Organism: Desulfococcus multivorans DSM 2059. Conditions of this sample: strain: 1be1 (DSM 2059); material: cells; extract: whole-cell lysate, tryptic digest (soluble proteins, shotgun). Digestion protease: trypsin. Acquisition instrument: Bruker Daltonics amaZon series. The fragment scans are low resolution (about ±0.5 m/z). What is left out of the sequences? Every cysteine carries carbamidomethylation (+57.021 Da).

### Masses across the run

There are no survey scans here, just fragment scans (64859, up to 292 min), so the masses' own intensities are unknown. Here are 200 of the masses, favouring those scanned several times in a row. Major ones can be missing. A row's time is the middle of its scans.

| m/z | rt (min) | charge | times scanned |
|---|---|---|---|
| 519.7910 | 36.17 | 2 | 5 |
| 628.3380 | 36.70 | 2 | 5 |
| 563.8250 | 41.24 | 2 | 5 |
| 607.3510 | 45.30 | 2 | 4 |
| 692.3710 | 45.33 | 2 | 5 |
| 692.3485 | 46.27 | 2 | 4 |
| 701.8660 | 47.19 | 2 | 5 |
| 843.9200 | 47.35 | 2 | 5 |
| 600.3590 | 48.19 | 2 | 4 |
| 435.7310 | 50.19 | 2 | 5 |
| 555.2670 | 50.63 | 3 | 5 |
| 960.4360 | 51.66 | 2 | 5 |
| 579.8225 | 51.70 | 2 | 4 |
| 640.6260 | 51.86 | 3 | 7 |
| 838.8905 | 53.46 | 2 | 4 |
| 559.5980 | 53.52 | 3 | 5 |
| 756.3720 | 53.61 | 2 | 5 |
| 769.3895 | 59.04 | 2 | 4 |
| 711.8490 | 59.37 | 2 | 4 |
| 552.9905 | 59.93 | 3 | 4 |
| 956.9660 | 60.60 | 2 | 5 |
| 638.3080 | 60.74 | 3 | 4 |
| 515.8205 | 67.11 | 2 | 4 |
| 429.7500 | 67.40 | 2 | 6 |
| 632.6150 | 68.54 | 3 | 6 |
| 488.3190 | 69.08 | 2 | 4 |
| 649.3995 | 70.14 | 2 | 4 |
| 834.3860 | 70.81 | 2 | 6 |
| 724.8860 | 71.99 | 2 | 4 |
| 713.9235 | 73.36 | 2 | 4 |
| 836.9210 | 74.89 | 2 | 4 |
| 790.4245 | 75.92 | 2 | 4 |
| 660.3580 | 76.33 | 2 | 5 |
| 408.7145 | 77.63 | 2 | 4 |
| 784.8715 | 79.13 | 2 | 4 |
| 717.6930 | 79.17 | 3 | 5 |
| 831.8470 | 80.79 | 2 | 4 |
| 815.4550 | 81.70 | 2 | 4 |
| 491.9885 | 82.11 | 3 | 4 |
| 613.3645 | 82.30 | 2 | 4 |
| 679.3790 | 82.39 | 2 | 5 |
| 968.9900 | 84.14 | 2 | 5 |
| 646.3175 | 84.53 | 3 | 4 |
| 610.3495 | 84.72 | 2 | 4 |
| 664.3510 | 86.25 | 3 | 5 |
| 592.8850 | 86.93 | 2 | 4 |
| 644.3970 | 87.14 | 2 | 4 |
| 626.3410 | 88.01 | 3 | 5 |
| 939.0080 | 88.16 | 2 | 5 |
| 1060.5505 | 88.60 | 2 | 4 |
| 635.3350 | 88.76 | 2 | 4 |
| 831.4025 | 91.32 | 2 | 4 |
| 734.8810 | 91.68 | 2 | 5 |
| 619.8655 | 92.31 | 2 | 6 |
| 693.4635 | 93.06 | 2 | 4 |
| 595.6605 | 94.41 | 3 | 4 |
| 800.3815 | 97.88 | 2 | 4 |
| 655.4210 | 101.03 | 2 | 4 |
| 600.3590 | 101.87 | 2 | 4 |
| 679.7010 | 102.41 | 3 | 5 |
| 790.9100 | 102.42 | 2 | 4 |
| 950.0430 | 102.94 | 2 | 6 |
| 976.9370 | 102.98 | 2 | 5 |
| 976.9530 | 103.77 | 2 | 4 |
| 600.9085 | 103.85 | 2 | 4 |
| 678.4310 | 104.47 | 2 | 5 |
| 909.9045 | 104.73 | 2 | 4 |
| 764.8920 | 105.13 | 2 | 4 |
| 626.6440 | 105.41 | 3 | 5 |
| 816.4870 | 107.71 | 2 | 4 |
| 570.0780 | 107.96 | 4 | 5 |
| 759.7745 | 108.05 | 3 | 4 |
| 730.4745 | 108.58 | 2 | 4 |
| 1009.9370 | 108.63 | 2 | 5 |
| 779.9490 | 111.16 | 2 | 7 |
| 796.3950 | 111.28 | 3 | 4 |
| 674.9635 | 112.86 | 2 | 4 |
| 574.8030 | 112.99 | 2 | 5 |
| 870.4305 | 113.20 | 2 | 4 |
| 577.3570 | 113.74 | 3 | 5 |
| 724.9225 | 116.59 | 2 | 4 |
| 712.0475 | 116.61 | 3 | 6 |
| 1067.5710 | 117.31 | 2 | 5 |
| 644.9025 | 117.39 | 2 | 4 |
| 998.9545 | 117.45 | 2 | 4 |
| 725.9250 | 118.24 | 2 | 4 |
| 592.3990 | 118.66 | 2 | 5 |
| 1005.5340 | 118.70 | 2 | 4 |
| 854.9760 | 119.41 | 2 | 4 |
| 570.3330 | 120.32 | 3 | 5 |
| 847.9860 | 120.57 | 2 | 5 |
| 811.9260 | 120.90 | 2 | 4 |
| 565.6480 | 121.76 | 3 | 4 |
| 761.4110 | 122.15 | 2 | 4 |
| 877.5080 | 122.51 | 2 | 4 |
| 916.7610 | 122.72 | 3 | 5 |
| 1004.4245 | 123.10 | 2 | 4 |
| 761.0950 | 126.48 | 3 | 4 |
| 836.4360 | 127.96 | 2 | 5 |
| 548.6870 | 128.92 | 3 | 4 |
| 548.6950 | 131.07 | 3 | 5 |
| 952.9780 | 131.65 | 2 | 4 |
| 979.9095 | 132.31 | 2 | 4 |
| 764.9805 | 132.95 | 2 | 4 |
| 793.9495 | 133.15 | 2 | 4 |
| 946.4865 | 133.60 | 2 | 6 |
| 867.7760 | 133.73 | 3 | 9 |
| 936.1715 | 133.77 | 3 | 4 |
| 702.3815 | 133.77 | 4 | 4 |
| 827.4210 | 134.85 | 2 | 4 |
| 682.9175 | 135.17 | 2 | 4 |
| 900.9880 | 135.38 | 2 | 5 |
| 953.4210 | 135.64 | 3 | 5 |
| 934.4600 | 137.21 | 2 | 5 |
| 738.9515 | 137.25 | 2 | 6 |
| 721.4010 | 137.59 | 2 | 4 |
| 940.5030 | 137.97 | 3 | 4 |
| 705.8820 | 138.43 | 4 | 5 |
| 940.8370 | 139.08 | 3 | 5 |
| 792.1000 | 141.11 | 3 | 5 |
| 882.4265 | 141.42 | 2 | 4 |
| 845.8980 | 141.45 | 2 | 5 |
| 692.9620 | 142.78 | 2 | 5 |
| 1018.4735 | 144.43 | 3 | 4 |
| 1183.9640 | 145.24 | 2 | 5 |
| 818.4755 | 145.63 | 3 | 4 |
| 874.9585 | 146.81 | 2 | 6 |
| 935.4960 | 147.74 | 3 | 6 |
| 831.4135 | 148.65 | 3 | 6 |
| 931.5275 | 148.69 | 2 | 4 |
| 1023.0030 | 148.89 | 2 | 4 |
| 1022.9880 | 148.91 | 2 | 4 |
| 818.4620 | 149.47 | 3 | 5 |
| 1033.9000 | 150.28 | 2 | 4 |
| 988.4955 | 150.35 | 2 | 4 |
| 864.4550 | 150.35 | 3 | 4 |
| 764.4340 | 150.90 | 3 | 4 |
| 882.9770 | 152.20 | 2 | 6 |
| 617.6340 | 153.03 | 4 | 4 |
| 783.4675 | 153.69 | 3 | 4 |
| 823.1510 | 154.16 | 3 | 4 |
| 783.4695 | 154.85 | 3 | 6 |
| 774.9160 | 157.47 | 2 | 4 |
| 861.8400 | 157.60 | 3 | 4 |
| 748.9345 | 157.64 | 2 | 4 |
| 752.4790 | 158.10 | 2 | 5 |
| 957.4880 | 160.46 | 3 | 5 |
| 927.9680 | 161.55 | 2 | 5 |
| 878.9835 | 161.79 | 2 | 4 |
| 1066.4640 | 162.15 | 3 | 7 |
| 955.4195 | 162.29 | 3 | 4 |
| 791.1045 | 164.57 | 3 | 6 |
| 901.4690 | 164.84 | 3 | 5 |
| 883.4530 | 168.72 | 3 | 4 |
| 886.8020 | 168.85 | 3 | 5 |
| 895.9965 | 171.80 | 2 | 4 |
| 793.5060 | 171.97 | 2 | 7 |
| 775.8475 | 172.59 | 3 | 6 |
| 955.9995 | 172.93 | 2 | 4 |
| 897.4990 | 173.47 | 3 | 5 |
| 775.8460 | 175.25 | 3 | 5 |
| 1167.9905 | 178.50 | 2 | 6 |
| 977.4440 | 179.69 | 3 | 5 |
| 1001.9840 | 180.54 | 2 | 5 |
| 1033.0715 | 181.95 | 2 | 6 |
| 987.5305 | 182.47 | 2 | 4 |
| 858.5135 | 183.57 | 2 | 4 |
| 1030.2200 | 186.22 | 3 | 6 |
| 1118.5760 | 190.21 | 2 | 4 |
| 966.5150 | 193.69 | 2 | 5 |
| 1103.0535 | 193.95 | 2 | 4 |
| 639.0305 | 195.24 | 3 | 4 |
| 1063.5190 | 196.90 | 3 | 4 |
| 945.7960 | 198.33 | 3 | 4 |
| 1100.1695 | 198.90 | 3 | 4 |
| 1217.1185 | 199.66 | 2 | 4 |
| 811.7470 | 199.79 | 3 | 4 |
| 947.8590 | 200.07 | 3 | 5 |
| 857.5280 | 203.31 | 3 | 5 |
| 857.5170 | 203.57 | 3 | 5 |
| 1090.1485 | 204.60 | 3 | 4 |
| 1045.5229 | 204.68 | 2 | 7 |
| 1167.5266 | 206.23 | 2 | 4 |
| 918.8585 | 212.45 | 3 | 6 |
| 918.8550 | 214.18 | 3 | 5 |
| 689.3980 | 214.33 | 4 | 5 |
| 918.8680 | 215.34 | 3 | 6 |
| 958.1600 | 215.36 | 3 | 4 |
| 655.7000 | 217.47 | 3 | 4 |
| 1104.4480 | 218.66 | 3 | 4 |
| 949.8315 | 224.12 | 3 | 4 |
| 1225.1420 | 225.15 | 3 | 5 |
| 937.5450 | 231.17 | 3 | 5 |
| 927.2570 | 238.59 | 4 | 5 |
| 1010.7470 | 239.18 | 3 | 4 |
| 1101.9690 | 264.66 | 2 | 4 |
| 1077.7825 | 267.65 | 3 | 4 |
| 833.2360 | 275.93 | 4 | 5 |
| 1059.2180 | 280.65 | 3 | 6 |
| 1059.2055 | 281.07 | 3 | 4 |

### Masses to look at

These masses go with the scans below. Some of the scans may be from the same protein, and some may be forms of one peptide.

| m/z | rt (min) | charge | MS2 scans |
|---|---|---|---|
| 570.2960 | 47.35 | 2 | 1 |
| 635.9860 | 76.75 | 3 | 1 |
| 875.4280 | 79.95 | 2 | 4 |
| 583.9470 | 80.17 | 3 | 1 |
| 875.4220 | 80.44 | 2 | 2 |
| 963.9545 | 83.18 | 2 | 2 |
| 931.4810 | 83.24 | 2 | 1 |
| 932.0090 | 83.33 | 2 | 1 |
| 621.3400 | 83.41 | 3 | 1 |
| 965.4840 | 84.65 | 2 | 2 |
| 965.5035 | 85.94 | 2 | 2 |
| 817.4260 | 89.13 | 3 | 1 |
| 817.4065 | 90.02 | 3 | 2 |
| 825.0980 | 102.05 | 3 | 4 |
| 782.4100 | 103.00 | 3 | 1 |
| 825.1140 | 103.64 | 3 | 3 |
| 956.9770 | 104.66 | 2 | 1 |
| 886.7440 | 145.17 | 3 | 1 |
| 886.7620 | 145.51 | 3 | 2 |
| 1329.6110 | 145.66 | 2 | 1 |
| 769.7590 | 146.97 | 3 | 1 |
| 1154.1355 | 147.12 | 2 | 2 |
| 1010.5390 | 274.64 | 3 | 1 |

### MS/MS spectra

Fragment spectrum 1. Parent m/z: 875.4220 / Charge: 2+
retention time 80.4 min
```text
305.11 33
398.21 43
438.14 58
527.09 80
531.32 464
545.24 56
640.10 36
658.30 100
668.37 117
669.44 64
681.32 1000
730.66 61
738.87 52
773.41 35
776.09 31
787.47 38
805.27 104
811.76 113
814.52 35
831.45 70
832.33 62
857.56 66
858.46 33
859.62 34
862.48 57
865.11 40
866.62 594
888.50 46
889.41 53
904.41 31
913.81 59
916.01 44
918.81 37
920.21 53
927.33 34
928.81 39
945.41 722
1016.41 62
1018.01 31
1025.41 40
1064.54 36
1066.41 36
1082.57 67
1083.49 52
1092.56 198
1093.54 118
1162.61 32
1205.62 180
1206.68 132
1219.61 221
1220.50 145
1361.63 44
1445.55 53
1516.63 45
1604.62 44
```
Identified fragments:
y3+ +ASK	305.11
y5+ +PE	531.32
y6+ +H	668.37
y7+ +Y	831.45
y8+ +G	888.50
y9+ +G	945.41
y10+ +F	1092.56
y11+ +I	1205.62
y13+ +GV	1361.63
y13++	681.32
y14++ +D	738.87
b6+	545.24
b7+ +I	658.30
b8+ +F	805.27
b9+ +G	862.48
b11+ +GY	1082.57
b12+ +H	1219.61
b14+ +PE	1445.55
b15+ +A	1516.63
b8-H2O+	787.47
b11-H2O+	1064.54
prec-H2O++	866.62
y6+ 13C	669.44
b11+ 13C	1083.49
y10+ 13C	1093.54
y11+ 13C	1206.68
b12+ 13C	1220.50
Proposed peptide: SDADGVIFGGYHPEASK, near certain, 99%

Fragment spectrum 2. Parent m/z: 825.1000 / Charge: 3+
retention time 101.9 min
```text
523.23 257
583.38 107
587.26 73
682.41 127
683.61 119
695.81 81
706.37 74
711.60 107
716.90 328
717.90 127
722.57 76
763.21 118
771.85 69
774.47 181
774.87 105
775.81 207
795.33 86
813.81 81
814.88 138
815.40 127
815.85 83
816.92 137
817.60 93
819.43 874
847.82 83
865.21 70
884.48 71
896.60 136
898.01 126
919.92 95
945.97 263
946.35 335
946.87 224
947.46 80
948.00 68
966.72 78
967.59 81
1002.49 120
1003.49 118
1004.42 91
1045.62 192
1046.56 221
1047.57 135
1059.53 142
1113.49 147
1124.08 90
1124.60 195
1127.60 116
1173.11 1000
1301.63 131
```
Identified fragments:
y7+	706.37
y8+ +I	819.43
y10+ +PE	1045.62
y10++	523.23
y11++ +K	587.26
y13++ +VC	716.90
y14++ +D	774.47
y16++ +ED	896.60
y17++ +V	946.35
y18++ +L	1002.49
y19++ +L	1059.53
y21++ +VE	1173.11
b5+	583.38
b6+ +V	682.41
b15++	884.48
b16++ +A	919.92
b20++	1113.49
Proposed peptide: KVELLVEDDVCKPEIATNTATK, near certain, 99%

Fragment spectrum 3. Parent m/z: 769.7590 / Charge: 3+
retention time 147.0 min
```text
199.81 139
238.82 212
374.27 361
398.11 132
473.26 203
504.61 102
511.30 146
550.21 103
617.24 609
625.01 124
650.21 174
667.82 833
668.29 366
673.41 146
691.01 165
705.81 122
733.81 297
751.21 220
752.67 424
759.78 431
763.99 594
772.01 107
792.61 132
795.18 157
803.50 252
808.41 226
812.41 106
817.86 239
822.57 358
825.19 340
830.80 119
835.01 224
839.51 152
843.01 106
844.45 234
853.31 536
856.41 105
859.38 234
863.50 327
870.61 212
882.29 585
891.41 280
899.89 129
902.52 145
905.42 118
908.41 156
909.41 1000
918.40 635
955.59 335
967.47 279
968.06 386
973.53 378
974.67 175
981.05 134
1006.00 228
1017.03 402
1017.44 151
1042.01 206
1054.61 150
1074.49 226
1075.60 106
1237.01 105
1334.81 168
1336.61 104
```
Identified fragments:
y3+ +VQK	374.27
y4+ +V	473.26
y8+	909.41
y12++	617.24
y13+ +T	1334.81
y13++	667.82
y15++ +GI	752.67
y16++ +E	817.86
y18++ +LY	955.59
y20++ +VV	1054.61
b4+	398.11
b5+ +L	511.30
b7+ +YE	803.50
b9+ +GI	973.53
b10+ +T	1074.49
b13++ +PGA	650.21
b17++	882.29
b18++ +A	918.40
b19++ +V	967.47
b20++ +V	1017.03
y8-H2O+	891.41
b14-H2O++	691.01
prec-H2O+++	763.99
b9+ 13C	974.67
b10+ 13C	1075.60
Proposed peptide: AQVVLYEGITPGAVDYSAVVQK, near certain, 99%

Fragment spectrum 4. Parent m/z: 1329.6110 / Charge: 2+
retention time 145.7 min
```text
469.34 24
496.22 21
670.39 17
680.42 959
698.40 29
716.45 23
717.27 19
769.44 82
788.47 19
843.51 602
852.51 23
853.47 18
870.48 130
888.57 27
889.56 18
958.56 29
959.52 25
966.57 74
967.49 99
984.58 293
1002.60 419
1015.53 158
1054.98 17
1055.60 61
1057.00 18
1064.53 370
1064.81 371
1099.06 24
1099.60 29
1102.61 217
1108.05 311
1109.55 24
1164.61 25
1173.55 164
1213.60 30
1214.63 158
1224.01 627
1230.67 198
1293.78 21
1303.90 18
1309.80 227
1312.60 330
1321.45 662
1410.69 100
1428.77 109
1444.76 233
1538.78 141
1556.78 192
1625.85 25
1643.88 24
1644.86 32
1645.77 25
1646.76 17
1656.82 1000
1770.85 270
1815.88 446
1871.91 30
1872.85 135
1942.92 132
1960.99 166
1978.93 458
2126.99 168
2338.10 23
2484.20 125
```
Identified fragments:
y3+ +FFR	469.34
y5+ +PN	680.42
y6+ +Y	843.51
y7+ +D	958.56
y8+ +G	1015.53
y9+ +S	1102.61
y10+ +Q	1230.67
y12+ +LT	1444.76
y14+ +PD	1656.82
y15+ +N	1770.85
y16+ +T	1871.91
y17+ +A	1942.92
y19+ +PS	2126.99
y22++ +TMS	1224.01
b7+	716.45
b9+ +AT	888.57
b10+ +N	1002.60
b11+ +P	1099.60
b12+ +D	1214.63
b14+ +LT	1428.77
b15+ +Q	1556.78
b16+ +S	1643.88
b18+ +GD	1815.88
b19+ +Y	1978.93
b23+	2484.20
y10-NH3+	1213.60
b7-H2O+	698.40
b8-H2O+	769.44
b9-H2O+	870.48
b10-H2O+	984.58
b13-H2O+	1309.80
b14-H2O+	1410.69
b15-H2O+	1538.78
b16-H2O+	1625.85
b19-H2O+	1960.99
b9+ 13C	889.56
Proposed peptide: IVTMSPSATNPDLTQSGDYPNFFR, near certain, 99%

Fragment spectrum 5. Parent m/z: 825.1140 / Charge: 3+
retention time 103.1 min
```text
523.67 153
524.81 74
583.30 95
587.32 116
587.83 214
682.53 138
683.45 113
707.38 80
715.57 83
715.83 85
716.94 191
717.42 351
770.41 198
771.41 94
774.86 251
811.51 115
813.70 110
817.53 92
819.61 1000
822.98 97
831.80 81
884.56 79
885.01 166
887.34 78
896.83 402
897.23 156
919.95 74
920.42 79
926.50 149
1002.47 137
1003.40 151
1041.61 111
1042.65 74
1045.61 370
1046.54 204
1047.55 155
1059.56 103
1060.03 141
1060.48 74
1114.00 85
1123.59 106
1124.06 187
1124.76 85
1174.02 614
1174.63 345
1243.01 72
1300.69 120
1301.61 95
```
The same precursor as scan 2. Recurring here: that scan's b16++, y8+, y10+, y11++, y13++, y14++, y16++ and y18++.
Identified fragments:
y8+	819.61
y10+ +PE	1045.61
y11++ +K	587.32
y13++ +VC	716.94
y14++ +D	774.86
y16++ +ED	896.83
y18++ +LV	1002.47
y20++ +EL	1124.06
b5+	583.30
b6+ +V	682.53
b7+ +E	811.51
b8+ +D	926.50
b9+ +D	1041.61
b11+ +VC	1300.69
b15++	884.56
b16++ +A	920.42
y15-H2O++	822.98
y16-H2O++	887.34
b9+ 13C	1042.65
y10+ 13C	1046.54
b11+ 13C	1301.61
Proposed peptide: KVELLVEDDVCKPEIATNTATK, near certain, 99%

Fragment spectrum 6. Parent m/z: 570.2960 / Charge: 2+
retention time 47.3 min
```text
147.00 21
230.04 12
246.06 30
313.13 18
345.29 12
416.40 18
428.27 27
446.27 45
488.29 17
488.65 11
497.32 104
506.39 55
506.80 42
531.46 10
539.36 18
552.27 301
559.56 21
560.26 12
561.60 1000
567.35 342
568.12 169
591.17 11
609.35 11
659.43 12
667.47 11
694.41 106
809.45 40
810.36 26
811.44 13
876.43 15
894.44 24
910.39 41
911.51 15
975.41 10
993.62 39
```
Identified fragments:
y1+ +K	147.00
y2+ +V	246.06
y3+ +V	345.29
y6+ +YDA	694.41
y7+ +D	809.45
y8+ +T	910.39
y9++ +T	506.39
b5+	446.27
b9+	894.44
y9-H2O++	497.32
b5-H2O+	428.27
prec-H2O++	561.60
y7+ 13C	810.36
y8+ 13C	911.51
Proposed peptide: AGTTDYDAVVK, near certain, 99%

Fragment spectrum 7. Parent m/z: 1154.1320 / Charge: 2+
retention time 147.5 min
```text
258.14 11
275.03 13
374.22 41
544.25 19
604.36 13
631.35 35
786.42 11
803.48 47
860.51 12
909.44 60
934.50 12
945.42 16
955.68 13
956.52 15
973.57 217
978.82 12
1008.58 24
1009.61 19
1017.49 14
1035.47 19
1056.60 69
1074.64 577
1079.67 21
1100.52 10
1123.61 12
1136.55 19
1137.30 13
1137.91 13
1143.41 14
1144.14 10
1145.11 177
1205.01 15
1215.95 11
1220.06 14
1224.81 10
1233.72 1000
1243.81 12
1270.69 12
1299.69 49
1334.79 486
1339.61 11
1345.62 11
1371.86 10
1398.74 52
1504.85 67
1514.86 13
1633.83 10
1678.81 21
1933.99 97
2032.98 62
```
The same neutral mass as scan 3, in a different charge state and at about the same time. Recurring here: scan 3's b7+, b9+, b10+, y3+, y8+ and y13+.
Identified fragments:
y3+ +VQK	374.22
y6+ +SAV	631.35
y8+ +DY	909.44
y9+ +V	1008.58
y10+ +A	1079.67
y12+ +PG	1233.72
y13+ +T	1334.79
y15+ +GI	1504.85
b7+	803.48
b9+ +GI	973.57
b10+ +T	1074.64
b13+ +PGA	1299.69
b14+ +V	1398.74
b19+	1933.99
b20+ +V	2032.98
b7-NH3+	786.42
b9-NH3+	956.52
b10-H2O+	1056.60
prec-H2O++	1145.11
y9+ 13C	1009.61
Proposed peptide: AQVVLYEGITPGAVDYSAVVQK, near certain, 99%

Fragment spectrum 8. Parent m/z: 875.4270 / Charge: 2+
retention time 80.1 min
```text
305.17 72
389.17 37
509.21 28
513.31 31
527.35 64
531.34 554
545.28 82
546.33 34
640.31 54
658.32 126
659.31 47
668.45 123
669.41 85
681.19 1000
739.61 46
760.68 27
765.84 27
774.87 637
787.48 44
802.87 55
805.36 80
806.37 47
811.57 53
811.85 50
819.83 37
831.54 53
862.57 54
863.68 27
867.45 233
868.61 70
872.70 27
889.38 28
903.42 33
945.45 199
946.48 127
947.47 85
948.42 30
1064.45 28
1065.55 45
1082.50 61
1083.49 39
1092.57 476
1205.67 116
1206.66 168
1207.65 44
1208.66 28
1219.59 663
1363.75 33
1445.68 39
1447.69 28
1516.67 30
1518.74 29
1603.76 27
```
Same precursor as scan 1 and at about the same time. Recurring here: scan 1's y3+, y5+, y6+, y7+, y9+, y10+, y11+ and y13++.
Identified fragments:
y3+ +ASK	305.17
y5+ +PE	531.34
y6+ +H	668.45
y7+ +Y	831.54
y9+ +GG	945.45
y10+ +F	1092.57
y11+ +I	1205.67
y13++ +GV	681.19
y15++ +AD	774.87
b4+	389.17
b6+ +GV	545.28
b7+ +I	658.32
b8+ +F	805.36
b9+ +G	862.57
b11+ +GY	1082.50
b12+ +H	1219.59
b14+ +PE	1445.68
b15+ +A	1516.67
b16+ +S	1603.76
y5-H2O+	513.31
b6-H2O+	527.35
b7-H2O+	640.31
b8-H2O+	787.48
b11-H2O+	1064.45
b11-NH3+	1065.55
b6+ 13C	546.33
b7+ 13C	659.31
b8+ 13C	806.37
b9+ 13C	863.68
y9+ 13C	946.48
b11+ 13C	1083.49
Proposed peptide: SDADGVIFGGYHPEASK, near certain, 99%

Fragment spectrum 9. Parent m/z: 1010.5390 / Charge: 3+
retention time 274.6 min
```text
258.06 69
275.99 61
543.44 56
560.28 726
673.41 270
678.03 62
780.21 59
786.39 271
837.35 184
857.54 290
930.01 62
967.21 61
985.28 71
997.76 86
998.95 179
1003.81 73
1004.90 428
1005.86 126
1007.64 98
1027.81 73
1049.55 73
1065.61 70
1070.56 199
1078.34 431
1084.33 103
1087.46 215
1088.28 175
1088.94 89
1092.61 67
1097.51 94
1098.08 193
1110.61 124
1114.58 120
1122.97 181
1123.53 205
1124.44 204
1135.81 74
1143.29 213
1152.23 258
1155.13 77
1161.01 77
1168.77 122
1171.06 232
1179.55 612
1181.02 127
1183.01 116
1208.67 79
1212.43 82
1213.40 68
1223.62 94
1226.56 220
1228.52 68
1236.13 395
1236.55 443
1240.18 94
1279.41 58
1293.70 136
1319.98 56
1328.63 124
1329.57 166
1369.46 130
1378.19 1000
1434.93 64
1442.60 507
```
Identified fragments:
y2+ +EK	275.99
y5+ +NAV	560.28
y6+ +L	673.41
y7+ +L	786.39
y8+ +A	857.54
y18++	985.28
y20++ +GA	1049.55
y21++ +P	1098.08
y22++ +D	1155.13
b11+	1208.67
b20++	1087.46
b21++ +A	1122.97
b22++ +L	1179.55
b25++ +LNA	1328.63
b26++ +V	1378.19
b27++ +E	1442.60
b20-H2O++	1078.34
b23-H2O++	1226.56
prec-H2O+++	1004.90
Proposed peptide: EKYNGEDPGAFFLNAYAATLALLNAVEK, near certain, 99%

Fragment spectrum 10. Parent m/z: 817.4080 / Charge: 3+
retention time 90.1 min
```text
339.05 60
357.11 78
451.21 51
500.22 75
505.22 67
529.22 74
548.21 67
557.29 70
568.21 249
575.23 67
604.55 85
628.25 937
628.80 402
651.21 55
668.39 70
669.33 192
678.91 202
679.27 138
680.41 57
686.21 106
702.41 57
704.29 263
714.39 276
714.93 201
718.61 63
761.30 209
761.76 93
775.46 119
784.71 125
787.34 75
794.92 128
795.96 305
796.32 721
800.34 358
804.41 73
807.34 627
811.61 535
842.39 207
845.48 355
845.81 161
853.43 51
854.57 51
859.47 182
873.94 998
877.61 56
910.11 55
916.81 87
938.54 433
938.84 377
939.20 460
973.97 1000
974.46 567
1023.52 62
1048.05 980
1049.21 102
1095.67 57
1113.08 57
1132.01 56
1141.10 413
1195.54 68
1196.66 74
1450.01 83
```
Identified fragments:
y12++	628.25
y13++ +T	678.91
y14++ +A	714.39
y15++ +Y	796.32
y16++ +V	845.48
y17++ +G	873.94
y18++ +E	938.54
y19++ +A	973.97
y23+++	784.71
b4+	357.11
b6+ +FA	575.23
b7+ +E	704.29
b8+ +G	761.30
b10+ +VY	1023.52
b12+ +AT	1195.54
b4-H2O+	339.05
b6-H2O+	557.29
b7-H2O+	686.21
b9-H2O+	842.39
prec-H2O+++	811.61
Proposed peptide: VAGEFAEGVYATGPQDTSKNPIAK, very likely, 90%

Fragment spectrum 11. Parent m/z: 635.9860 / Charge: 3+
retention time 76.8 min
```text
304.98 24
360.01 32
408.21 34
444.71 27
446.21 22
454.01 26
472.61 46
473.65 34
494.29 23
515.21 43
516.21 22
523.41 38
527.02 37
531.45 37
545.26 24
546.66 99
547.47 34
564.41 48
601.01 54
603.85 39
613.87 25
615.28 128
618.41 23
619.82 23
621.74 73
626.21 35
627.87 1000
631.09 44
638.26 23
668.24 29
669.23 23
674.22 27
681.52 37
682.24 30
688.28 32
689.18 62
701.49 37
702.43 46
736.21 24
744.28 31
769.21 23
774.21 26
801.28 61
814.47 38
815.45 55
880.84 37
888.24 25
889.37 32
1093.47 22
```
Compared with scan 8, the neutral mass is about 156.10 Da heavier. Recurring here: scan 8's y5+ and y13++. Moved by the same mass: scan 8's b4+ to 545.26 (b5+ here), b6+ to 701.49 (b7+ here).
Identified fragments:
y5+	531.45
y10++	546.66
y13++ +GVI	681.52
b5+	545.26
b7+ +GV	701.49
Proposed peptide: RSDADGVIFGGYHPEASK, near certain, 99%

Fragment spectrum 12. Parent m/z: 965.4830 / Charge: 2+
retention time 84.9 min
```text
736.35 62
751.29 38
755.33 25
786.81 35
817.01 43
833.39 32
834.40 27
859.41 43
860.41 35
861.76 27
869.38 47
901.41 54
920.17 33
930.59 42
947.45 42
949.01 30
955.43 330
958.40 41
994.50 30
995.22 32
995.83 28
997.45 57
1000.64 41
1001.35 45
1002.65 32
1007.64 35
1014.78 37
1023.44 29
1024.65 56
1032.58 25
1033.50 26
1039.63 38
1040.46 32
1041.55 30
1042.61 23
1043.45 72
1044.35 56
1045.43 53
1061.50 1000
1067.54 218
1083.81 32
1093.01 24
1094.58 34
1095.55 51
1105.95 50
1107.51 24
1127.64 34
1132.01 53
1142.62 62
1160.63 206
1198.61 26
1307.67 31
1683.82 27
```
Identified fragments:
y7+	736.35
y9+ +GH	930.59
y10+ +M	1061.50
y11+ +V	1160.63
b9+	869.38
b10+ +M	1000.64
b13+ +GHI	1307.67
y10-H2O+	1043.45
y11-H2O+	1142.62
b11-H2O+	1039.63
y10-H2O+ 13C	1044.35
Proposed peptide: LVSEGANVVMGHICSGATK, very likely, 90%

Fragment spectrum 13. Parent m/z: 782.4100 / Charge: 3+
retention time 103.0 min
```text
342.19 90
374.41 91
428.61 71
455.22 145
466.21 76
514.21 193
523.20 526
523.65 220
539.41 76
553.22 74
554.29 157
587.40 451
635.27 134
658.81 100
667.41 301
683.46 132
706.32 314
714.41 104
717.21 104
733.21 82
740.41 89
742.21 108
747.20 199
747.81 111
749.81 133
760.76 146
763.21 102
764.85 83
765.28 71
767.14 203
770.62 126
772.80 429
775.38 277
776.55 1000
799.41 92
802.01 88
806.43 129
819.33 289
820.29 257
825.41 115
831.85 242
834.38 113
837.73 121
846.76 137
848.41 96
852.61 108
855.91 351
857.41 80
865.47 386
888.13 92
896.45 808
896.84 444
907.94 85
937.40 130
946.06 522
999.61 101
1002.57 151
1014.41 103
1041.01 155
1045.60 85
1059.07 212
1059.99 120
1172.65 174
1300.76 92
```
Relative to scan 2, the neutral mass is about 128.07 Da lighter. Shared peaks include scan 2's y10+, y10++, y11++, y13++, y16++, y17++, y18++ and y19++. Moved by the same mass, divided by the ion's charge: that scan's b5+ to 455.22 (b4+ here), b6+ to 554.29 (b5+ here), b16++ to 855.91 (b15++ here).
Identified fragments:
y6+	635.27
y7+ +A	706.32
y8+ +I	819.33
y10+ +PE	1045.60
y10++	523.20
y11++ +K	587.40
y12++ +C	667.41
y13++ +V	717.21
y15++ +DD	831.85
y16++ +E	896.45
y17++ +V	946.06
y18++ +L	1002.57
y19++ +L	1059.07
b3+ +VEL	342.19
b4+ +L	455.22
b5+ +V	554.29
b6+ +E	683.46
b10+	1172.65
b11+ +K	1300.76
b15++	855.91
b18++ +TNT	1014.41
y14-H2O++	765.28
prec-H2O+++	776.55
Proposed peptide: VELLVEDDVCKPEIATNTATK, near certain, 99%

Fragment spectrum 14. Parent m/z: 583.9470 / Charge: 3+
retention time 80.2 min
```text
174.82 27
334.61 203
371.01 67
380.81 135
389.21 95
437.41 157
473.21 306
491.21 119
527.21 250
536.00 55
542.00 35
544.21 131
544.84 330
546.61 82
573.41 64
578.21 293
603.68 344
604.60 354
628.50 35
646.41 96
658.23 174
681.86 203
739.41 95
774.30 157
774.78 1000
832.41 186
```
Same neutral mass as scan 8, in a different charge state and at about the same time. The peaks in common include scan 8's b4+, b7+ and y15++.
Identified fragments:
y6++	334.61
y9++ +GGY	473.21
y10++ +F	546.61
y11++ +I	603.68
y15++	774.78
b4+	389.21
b7+ +GVI	658.23
b11++	542.00
b4-H2O+	371.01
b6-H2O+	527.21
a2+	174.82
prec-H2O+++	578.21
Proposed peptide: SDADGVIFGGYHPEASK, very likely, 90%

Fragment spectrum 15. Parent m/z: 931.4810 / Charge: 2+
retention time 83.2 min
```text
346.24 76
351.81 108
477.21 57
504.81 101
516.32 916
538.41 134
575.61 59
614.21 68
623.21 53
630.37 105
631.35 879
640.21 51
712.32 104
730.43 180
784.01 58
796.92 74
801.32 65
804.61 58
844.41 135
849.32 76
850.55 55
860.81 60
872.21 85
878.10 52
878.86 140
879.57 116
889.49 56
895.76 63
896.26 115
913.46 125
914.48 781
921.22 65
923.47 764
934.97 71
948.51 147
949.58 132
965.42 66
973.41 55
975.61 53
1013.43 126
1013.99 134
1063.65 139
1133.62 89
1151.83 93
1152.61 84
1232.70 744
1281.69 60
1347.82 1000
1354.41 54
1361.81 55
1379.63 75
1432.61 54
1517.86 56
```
Identified fragments:
y3+ +NGR	346.24
y5+ +GI	516.32
y6+ +N	630.37
y9+ +NAV	914.48
y10+ +V	1013.43
y17++	896.26
b7+	712.32
b9+ +HV	948.51
b11+ +NA	1133.62
b12+ +V	1232.70
b17++	844.41
y12-H2O++	631.35
y13-NH3+	1361.81
y14-H2O++	730.43
prec-NH3++	923.47
Proposed peptide: AAELVVEHVNAVNGINGR, near certain, 99%

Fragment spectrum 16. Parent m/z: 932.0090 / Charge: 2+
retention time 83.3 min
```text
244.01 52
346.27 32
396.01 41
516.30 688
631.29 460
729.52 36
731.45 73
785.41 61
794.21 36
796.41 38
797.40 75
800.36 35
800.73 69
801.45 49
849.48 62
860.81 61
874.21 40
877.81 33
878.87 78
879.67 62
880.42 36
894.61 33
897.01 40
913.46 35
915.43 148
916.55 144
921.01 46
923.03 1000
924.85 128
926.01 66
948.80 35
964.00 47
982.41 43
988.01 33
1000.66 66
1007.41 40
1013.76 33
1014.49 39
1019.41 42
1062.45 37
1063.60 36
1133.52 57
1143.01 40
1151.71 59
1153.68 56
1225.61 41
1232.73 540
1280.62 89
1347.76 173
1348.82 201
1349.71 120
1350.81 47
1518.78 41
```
Relative to scan 15, this peptide measures about 1.06 Da heavier. Shared peaks include scan 15's b11+, b12+, y3+ and y5+.
Identified fragments:
y3+ +NGR	346.27
y5+ +GI	516.30
y6+ +N(+0.98)	631.29
y8+ +AV	801.45
y9+ +N	915.43
y10+ +V	1014.49
y11+ +H	1151.71
y12+ +E	1280.62
y15++ +LVV	796.41
b8+	849.48
b10+ +VN	1062.45
b11+ +A	1133.52
b12+ +V	1232.73
b13+ +N(+0.98)	1347.76
prec-H2O++	923.03
Proposed peptide: AAELVVEHVNAVN(+0.98)GINGR, very likely, 90%

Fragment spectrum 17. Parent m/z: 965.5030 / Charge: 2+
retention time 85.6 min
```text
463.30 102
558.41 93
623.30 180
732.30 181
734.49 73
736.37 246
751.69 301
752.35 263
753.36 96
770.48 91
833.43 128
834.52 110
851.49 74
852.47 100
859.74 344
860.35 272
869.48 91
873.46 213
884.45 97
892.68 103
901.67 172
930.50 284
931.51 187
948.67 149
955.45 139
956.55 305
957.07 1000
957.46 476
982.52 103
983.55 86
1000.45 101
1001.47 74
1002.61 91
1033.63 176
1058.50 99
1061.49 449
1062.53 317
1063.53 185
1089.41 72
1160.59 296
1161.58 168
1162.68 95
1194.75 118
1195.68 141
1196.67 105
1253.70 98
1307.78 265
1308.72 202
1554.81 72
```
Same precursor as scan 12. The peaks in common include scan 12's b9+, b10+, b13+, y7+, y9+, y10+ and y11+.
Identified fragments:
y5+	463.30
y6+ +C	623.30
y7+ +I	736.37
y8+ +H	873.46
y9+ +G	930.50
y10+ +M	1061.49
y11+ +V	1160.59
y15++	751.69
y17++ +SE	859.74
b8+	770.48
b9+ +V	869.48
b10+ +M	1000.45
b12+ +GH	1194.75
b13+ +I	1307.78
b14++ +C	734.49
b15+ +S	1554.81
b18++ +GAT	892.68
b8-H2O+	752.35
b9-H2O+	851.49
b9-NH3+	852.47
b10-H2O+	982.52
prec-H2O++	956.55
prec-NH3++	957.46
y9+ 13C	931.51
b10+ 13C	1001.47
y10+ 13C	1062.53
y11+ 13C	1161.58
b13+ 13C	1308.72
Proposed peptide: LVSEGANVVMGHICSGATK, near certain, 99%

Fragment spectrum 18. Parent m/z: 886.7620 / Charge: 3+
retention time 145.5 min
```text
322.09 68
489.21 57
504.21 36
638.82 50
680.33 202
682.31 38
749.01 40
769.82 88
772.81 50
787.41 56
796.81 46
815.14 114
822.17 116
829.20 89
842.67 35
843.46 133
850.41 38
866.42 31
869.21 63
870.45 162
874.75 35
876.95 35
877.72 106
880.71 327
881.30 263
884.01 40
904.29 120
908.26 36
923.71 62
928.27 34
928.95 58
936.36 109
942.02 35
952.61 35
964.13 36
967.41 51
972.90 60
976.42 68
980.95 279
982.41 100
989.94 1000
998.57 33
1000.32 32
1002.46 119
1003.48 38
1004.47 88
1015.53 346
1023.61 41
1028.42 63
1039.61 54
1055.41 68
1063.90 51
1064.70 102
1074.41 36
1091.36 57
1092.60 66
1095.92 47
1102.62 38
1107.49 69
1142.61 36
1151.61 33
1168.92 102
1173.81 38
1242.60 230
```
Same neutral mass as scan 4, in a different charge state and at about the same time. Recurring here: scan 4's b10+, y5+, y6+ and y9+.
Identified fragments:
y2+ +FR	322.09
y5+ +PNF	680.33
y6+ +Y	843.46
y9+ +SGD	1102.62
y14++	829.20
y16++ +TN	936.36
y19++ +PSA	1063.90
y20++ +S	1107.49
b8+	787.41
b10+ +TN	1002.46
b16++	822.17
b19++ +GDY	989.94
b22++ +PNF	1168.92
b23++ +F	1242.60
b9-H2O+	870.45
b15-H2O++	769.82
b19-H2O++	980.95
y8+ or y18++	1015.53
prec-H2O+++	880.71
b10+ 13C	1003.48
Proposed peptide: IVTMSPSATNPDLTQSGDYPNFFR, very likely, 90%

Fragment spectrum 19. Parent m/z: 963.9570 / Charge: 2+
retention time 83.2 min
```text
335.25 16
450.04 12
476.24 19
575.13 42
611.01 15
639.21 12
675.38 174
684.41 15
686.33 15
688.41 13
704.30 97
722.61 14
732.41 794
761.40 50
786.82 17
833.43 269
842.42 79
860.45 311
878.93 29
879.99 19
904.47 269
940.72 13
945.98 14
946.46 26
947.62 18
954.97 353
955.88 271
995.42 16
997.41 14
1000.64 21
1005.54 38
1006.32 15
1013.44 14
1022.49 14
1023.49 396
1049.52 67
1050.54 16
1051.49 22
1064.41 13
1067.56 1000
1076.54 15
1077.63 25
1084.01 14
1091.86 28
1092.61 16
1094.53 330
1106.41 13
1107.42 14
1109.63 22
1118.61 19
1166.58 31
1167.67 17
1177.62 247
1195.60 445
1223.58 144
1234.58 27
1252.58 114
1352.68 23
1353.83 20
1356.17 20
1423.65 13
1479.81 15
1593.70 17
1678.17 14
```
Against scan 10, this peptide measures about 523.30 Da lighter. The peaks in common include that scan's b7+, b8+, b10+ and b12+.
Identified fragments:
y3+ +TSK	335.25
y6+ +PQD	675.38
y7+ +G	732.41
y8+ +T	833.43
y9+ +A	904.47
y10+ +Y	1067.56
y11+ +V	1166.58
y12+ +G	1223.58
y13+ +E	1352.68
y17++	878.93
b7+	704.30
b8+ +G	761.40
b9+ +V	860.45
b10+ +Y	1023.49
b11+ +A	1094.53
b12+ +T	1195.60
b13+ +G	1252.58
y10-H2O+	1049.52
b9-H2O+	842.42
b10-H2O+	1005.54
b11-H2O+	1076.54
b12-H2O+	1177.62
b13-H2O+	1234.58
prec-H2O++	954.97
y11+ 13C	1167.67
y13+ 13C	1353.83
Proposed peptide: VAGEFAEGVYATGPQDTSK, near certain, 99%

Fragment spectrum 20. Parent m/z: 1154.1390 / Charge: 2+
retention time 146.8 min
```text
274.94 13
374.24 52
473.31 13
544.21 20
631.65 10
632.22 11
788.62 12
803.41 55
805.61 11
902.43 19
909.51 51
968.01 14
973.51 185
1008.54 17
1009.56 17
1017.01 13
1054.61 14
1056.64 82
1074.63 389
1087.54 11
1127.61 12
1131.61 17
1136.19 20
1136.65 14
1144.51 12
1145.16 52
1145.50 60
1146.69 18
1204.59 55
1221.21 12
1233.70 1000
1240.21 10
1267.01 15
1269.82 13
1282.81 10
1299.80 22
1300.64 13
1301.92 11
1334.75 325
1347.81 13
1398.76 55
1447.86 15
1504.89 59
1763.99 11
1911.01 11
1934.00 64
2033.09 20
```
Same neutral mass as scan 3, in a different charge state and at about the same time. Shared peaks include scan 3's b7+, b9+, b10+, y3+, y4+, y8+ and y13+.
Identified fragments:
y3+ +VQK	374.24
y4+ +V	473.31
y5+ +A	544.21
y8+ +DYS	909.51
y9+ +V	1008.54
y12+ +PGA	1233.70
y13+ +T	1334.75
y15+ +GI	1504.89
b7+	803.41
b9+ +GI	973.51
b10+ +T	1074.63
b13+ +PGA	1299.80
b14+ +V	1398.76
b19+	1934.00
b20+ +V	2033.09
b10-H2O+	1056.64
prec-H2O++	1145.16
b13+ 13C	1300.64
Proposed peptide: AQVVLYEGITPGAVDYSAVVQK, near certain, 99%

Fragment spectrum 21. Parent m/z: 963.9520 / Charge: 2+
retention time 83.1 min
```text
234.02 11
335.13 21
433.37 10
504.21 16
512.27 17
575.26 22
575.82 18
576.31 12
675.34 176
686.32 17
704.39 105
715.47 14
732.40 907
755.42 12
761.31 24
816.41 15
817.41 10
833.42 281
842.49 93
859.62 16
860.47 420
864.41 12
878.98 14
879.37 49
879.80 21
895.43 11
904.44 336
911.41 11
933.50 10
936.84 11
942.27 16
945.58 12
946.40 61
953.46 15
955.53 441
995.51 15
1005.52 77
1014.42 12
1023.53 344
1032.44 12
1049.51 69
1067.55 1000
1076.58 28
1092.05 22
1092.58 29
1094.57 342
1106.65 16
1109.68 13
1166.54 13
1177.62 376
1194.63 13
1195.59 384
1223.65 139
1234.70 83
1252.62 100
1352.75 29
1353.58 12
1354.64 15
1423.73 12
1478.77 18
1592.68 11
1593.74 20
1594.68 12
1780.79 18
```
Same precursor as scan 19 and at about the same time. Recurring here: that scan's y6+, y7+, y8+, y9+, y10+, y12+, y13+ and y17++.
Identified fragments:
y3+ +TSK	335.13
y6+ +PQD	675.34
y7+ +G	732.40
y8+ +T	833.42
y9+ +A	904.44
y10+ +Y	1067.55
y12+ +GV	1223.65
y13+ +E	1352.75
y17++	879.37
b6+	575.26
b7+ +E	704.39
b8+ +G	761.31
b9+ +V	860.47
b10+ +Y	1023.53
b11+ +A	1094.57
b12+ +T	1195.59
b13+ +G	1252.62
y10-H2O+	1049.51
b9-H2O+	842.49
b10-H2O+	1005.52
b11-H2O+	1076.58
b12-H2O+	1177.62
b13-H2O+	1234.70
y13+ 13C	1353.58
Proposed peptide: VAGEFAEGVYATGPQDTSK, near certain, 99%

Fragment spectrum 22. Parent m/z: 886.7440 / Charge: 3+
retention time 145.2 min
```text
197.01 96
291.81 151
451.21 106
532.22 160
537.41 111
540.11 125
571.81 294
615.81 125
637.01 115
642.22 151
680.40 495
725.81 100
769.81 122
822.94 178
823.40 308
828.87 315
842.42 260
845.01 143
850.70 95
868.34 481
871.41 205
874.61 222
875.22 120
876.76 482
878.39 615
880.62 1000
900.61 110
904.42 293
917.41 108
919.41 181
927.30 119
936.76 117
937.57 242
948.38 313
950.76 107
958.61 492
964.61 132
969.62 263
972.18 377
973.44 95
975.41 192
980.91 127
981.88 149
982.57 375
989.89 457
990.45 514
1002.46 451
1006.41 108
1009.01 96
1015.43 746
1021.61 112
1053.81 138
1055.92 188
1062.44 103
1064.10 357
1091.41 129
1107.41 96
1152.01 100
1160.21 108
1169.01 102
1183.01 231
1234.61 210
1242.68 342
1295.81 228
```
Same neutral mass as scan 4, at another charge and at about the same time. Recurring here: that scan's b10+, y5+, y7+ and y8+.
Identified fragments:
y5+	680.40
y7+ +DY	958.61
y8+ +G	1015.43
y10++ +QS	615.81
y14++	828.87
y16++ +TN	936.76
y17++ +A	972.18
y19++ +PS	1064.10
y20++ +S	1107.41
b5+	532.22
b10+	1002.46
b19++	990.45
b22++ +PNF	1169.01
b23++ +F	1242.68
y3-H2O+	451.21
b19-H2O++	980.91
b22-H2O++	1160.21
Proposed peptide: IVTMSPSATNPDLTQSGDYPNFFR, very likely, 90%

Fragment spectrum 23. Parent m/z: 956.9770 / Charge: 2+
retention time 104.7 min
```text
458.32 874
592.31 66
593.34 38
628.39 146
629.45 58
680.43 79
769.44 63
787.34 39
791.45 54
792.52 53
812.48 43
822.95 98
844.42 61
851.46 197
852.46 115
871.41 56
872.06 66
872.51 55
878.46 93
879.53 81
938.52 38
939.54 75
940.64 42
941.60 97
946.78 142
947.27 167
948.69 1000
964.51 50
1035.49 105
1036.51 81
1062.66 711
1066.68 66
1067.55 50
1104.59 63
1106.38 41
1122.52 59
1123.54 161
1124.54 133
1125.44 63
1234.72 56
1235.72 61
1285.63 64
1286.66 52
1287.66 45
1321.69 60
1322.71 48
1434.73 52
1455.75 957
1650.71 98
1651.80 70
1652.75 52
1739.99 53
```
Identified fragments:
y4+	458.32
y6+ +GI	628.39
y7+ +Y	791.45
y8+ +S	878.46
y10+ +LA	1062.66
y12+ +GD	1234.72
y13+ +S	1321.69
y18++	872.06
b7+	592.31
b10+ +SGD	851.46
b11+ +L	964.51
b12+ +A	1035.49
b13+ +S	1122.52
b14+ +Y	1285.63
b16+ +GI	1455.75
b13-H2O+	1104.59
y6+ 13C	629.45
b10+ 13C	852.46
b12+ 13C	1036.51
b14+ 13C	1286.66
y13+ 13C	1322.71
Proposed peptide: LGVGGAHSGDLASYGIPSVR, very likely, 90%

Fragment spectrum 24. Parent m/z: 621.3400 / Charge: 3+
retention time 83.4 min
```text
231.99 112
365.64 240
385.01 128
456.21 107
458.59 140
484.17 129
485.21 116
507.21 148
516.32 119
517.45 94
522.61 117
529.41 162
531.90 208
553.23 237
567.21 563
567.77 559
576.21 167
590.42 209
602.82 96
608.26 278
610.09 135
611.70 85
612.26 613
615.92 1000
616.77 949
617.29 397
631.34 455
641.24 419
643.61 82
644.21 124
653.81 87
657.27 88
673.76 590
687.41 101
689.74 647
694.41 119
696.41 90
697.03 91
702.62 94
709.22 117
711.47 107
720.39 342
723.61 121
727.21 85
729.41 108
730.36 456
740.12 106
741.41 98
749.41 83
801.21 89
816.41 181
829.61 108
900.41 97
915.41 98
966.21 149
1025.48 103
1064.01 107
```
Identified fragments:
y2+ +GR	231.99
y5+ +GIN	516.32
y7+ +VN	729.41
y10++ +VNA	507.21
y11++ +H	576.21
y13++ +VE	689.74
b4+	385.01
b5+ +V	484.17
b10++	531.90
b11++ +A	567.21
b12++ +V	617.29
b13++ +N	673.76
b14++ +G	702.62
b16++ +IN	816.41
y6-H2O+	612.26
y7-H2O+	711.47
b7-H2O+	694.41
Proposed peptide: AAELVVEHVNAVNGINGR, near certain, 99%

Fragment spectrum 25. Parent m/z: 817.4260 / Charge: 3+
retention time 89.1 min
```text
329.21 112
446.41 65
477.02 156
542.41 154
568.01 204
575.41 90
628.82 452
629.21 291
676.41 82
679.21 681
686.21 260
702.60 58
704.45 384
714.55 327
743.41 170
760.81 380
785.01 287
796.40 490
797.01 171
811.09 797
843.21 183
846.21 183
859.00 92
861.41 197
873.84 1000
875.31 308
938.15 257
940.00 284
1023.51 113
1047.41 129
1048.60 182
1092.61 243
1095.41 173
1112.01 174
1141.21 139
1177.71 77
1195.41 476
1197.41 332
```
Same precursor as scan 10. Recurring here: scan 10's b6+, b7+, b10+, b12+, y13++, y14++, y15++ and y17++.
Identified fragments:
y5+	542.41
y12++	628.82
y13++ +T	679.21
y14++ +A	714.55
y15++ +Y	796.40
y17++ +GV	873.84
y20++ +FAE	1047.41
y21++ +E	1112.01
y22+++ +G	760.81
b6+	575.41
b7+ +E	704.45
b10+ +GVY	1023.51
b12+ +AT	1195.41
b16++	797.01
b7-H2O+	686.21
b8-H2O+	743.41
b12-H2O+	1177.71
a4+	329.21
a7+	676.41
Proposed peptide: VAGEFAEGVYATGPQDTSKNPIAK, very likely, 90%

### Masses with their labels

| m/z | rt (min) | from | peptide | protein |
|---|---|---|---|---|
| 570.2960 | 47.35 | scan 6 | AGTTDYDAVVK | Branched-chain amino acid ABC transporter periplasmic protein (S7UUK5) |
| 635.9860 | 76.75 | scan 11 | RSDADGVIFGGYHPEASK | Branched-chain amino acid ABC transporter periplasmic protein (S7UUK5) |
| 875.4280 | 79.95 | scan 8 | SDADGVIFGGYHPEASK | Branched-chain amino acid ABC transporter periplasmic protein (S7UUK5) |
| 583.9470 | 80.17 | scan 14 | SDADGVIFGGYHPEASK | Branched-chain amino acid ABC transporter periplasmic protein (S7UUK5) |
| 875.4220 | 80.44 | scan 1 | SDADGVIFGGYHPEASK | Branched-chain amino acid ABC transporter periplasmic protein (S7UUK5) |
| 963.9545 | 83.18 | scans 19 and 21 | VAGEFAEGVYATGPQDTSK | Branched-chain amino acid ABC transporter periplasmic protein (S7UUK5) |
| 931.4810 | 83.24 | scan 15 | AAELVVEHVNAVNGINGR | Branched-chain amino acid ABC transporter periplasmic protein (S7UUK5) |
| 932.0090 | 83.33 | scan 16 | AAELVVEHVNAVN(+0.98)GINGR | Branched-chain amino acid ABC transporter periplasmic protein (S7UUK5) |
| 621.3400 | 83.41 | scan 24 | AAELVVEHVNAVNGINGR | Branched-chain amino acid ABC transporter periplasmic protein (S7UUK5) |
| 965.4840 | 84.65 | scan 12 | LVSEGANVVMGHICSGATK | Branched-chain amino acid ABC transporter periplasmic protein (S7UUK5) |
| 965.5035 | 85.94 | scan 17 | LVSEGANVVMGHICSGATK | Branched-chain amino acid ABC transporter periplasmic protein (S7UUK5) |
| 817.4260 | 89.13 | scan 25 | VAGEFAEGVYATGPQDTSKNPIAK | Branched-chain amino acid ABC transporter periplasmic protein (S7UUK5) |
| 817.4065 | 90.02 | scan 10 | VAGEFAEGVYATGPQDTSKNPIAK | Branched-chain amino acid ABC transporter periplasmic protein (S7UUK5) |
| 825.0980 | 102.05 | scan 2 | KVELLVEDDVCKPEIATNTATK | Branched-chain amino acid ABC transporter periplasmic protein (S7UUK5) |
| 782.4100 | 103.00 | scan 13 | VELLVEDDVCKPEIATNTATK | Branched-chain amino acid ABC transporter periplasmic protein (S7UUK5) |
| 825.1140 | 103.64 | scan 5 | KVELLVEDDVCKPEIATNTATK | Branched-chain amino acid ABC transporter periplasmic protein (S7UUK5) |
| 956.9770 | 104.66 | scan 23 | LGVGGAHSGDLASYGIPSVR | Branched-chain amino acid ABC transporter periplasmic protein (S7UUK5) |
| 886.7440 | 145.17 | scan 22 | IVTMSPSATNPDLTQSGDYPNFFR | Branched-chain amino acid ABC transporter periplasmic protein (S7UUK5) |
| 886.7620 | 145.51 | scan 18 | IVTMSPSATNPDLTQSGDYPNFFR | Branched-chain amino acid ABC transporter periplasmic protein (S7UUK5) |
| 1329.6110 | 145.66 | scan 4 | IVTMSPSATNPDLTQSGDYPNFFR | Branched-chain amino acid ABC transporter periplasmic protein (S7UUK5) |
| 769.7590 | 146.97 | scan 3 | AQVVLYEGITPGAVDYSAVVQK | Branched-chain amino acid ABC transporter periplasmic protein (S7UUK5) |
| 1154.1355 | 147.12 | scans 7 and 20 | AQVVLYEGITPGAVDYSAVVQK | Branched-chain amino acid ABC transporter periplasmic protein (S7UUK5) |
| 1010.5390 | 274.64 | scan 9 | EKYNGEDPGAFFLNAYAATLALLNAVEK | Branched-chain amino acid ABC transporter periplasmic protein (S7UUK5) |

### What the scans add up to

- Scans 1, 2, 3, 4, 5, 6, 7, 8, 9, 10, 11, 12, 13, 14, 15, 16, 17, 18, 19, 20, 21, 22, 23, 24 and 25: 13 peptides of Branched-chain amino acid ABC transporter periplasmic protein (dsmv_0753, S7UUK5). These scans cover residues 34-112, 123-146, 198-219, 222-239, 267-290 and 298-336 of its 379 residues.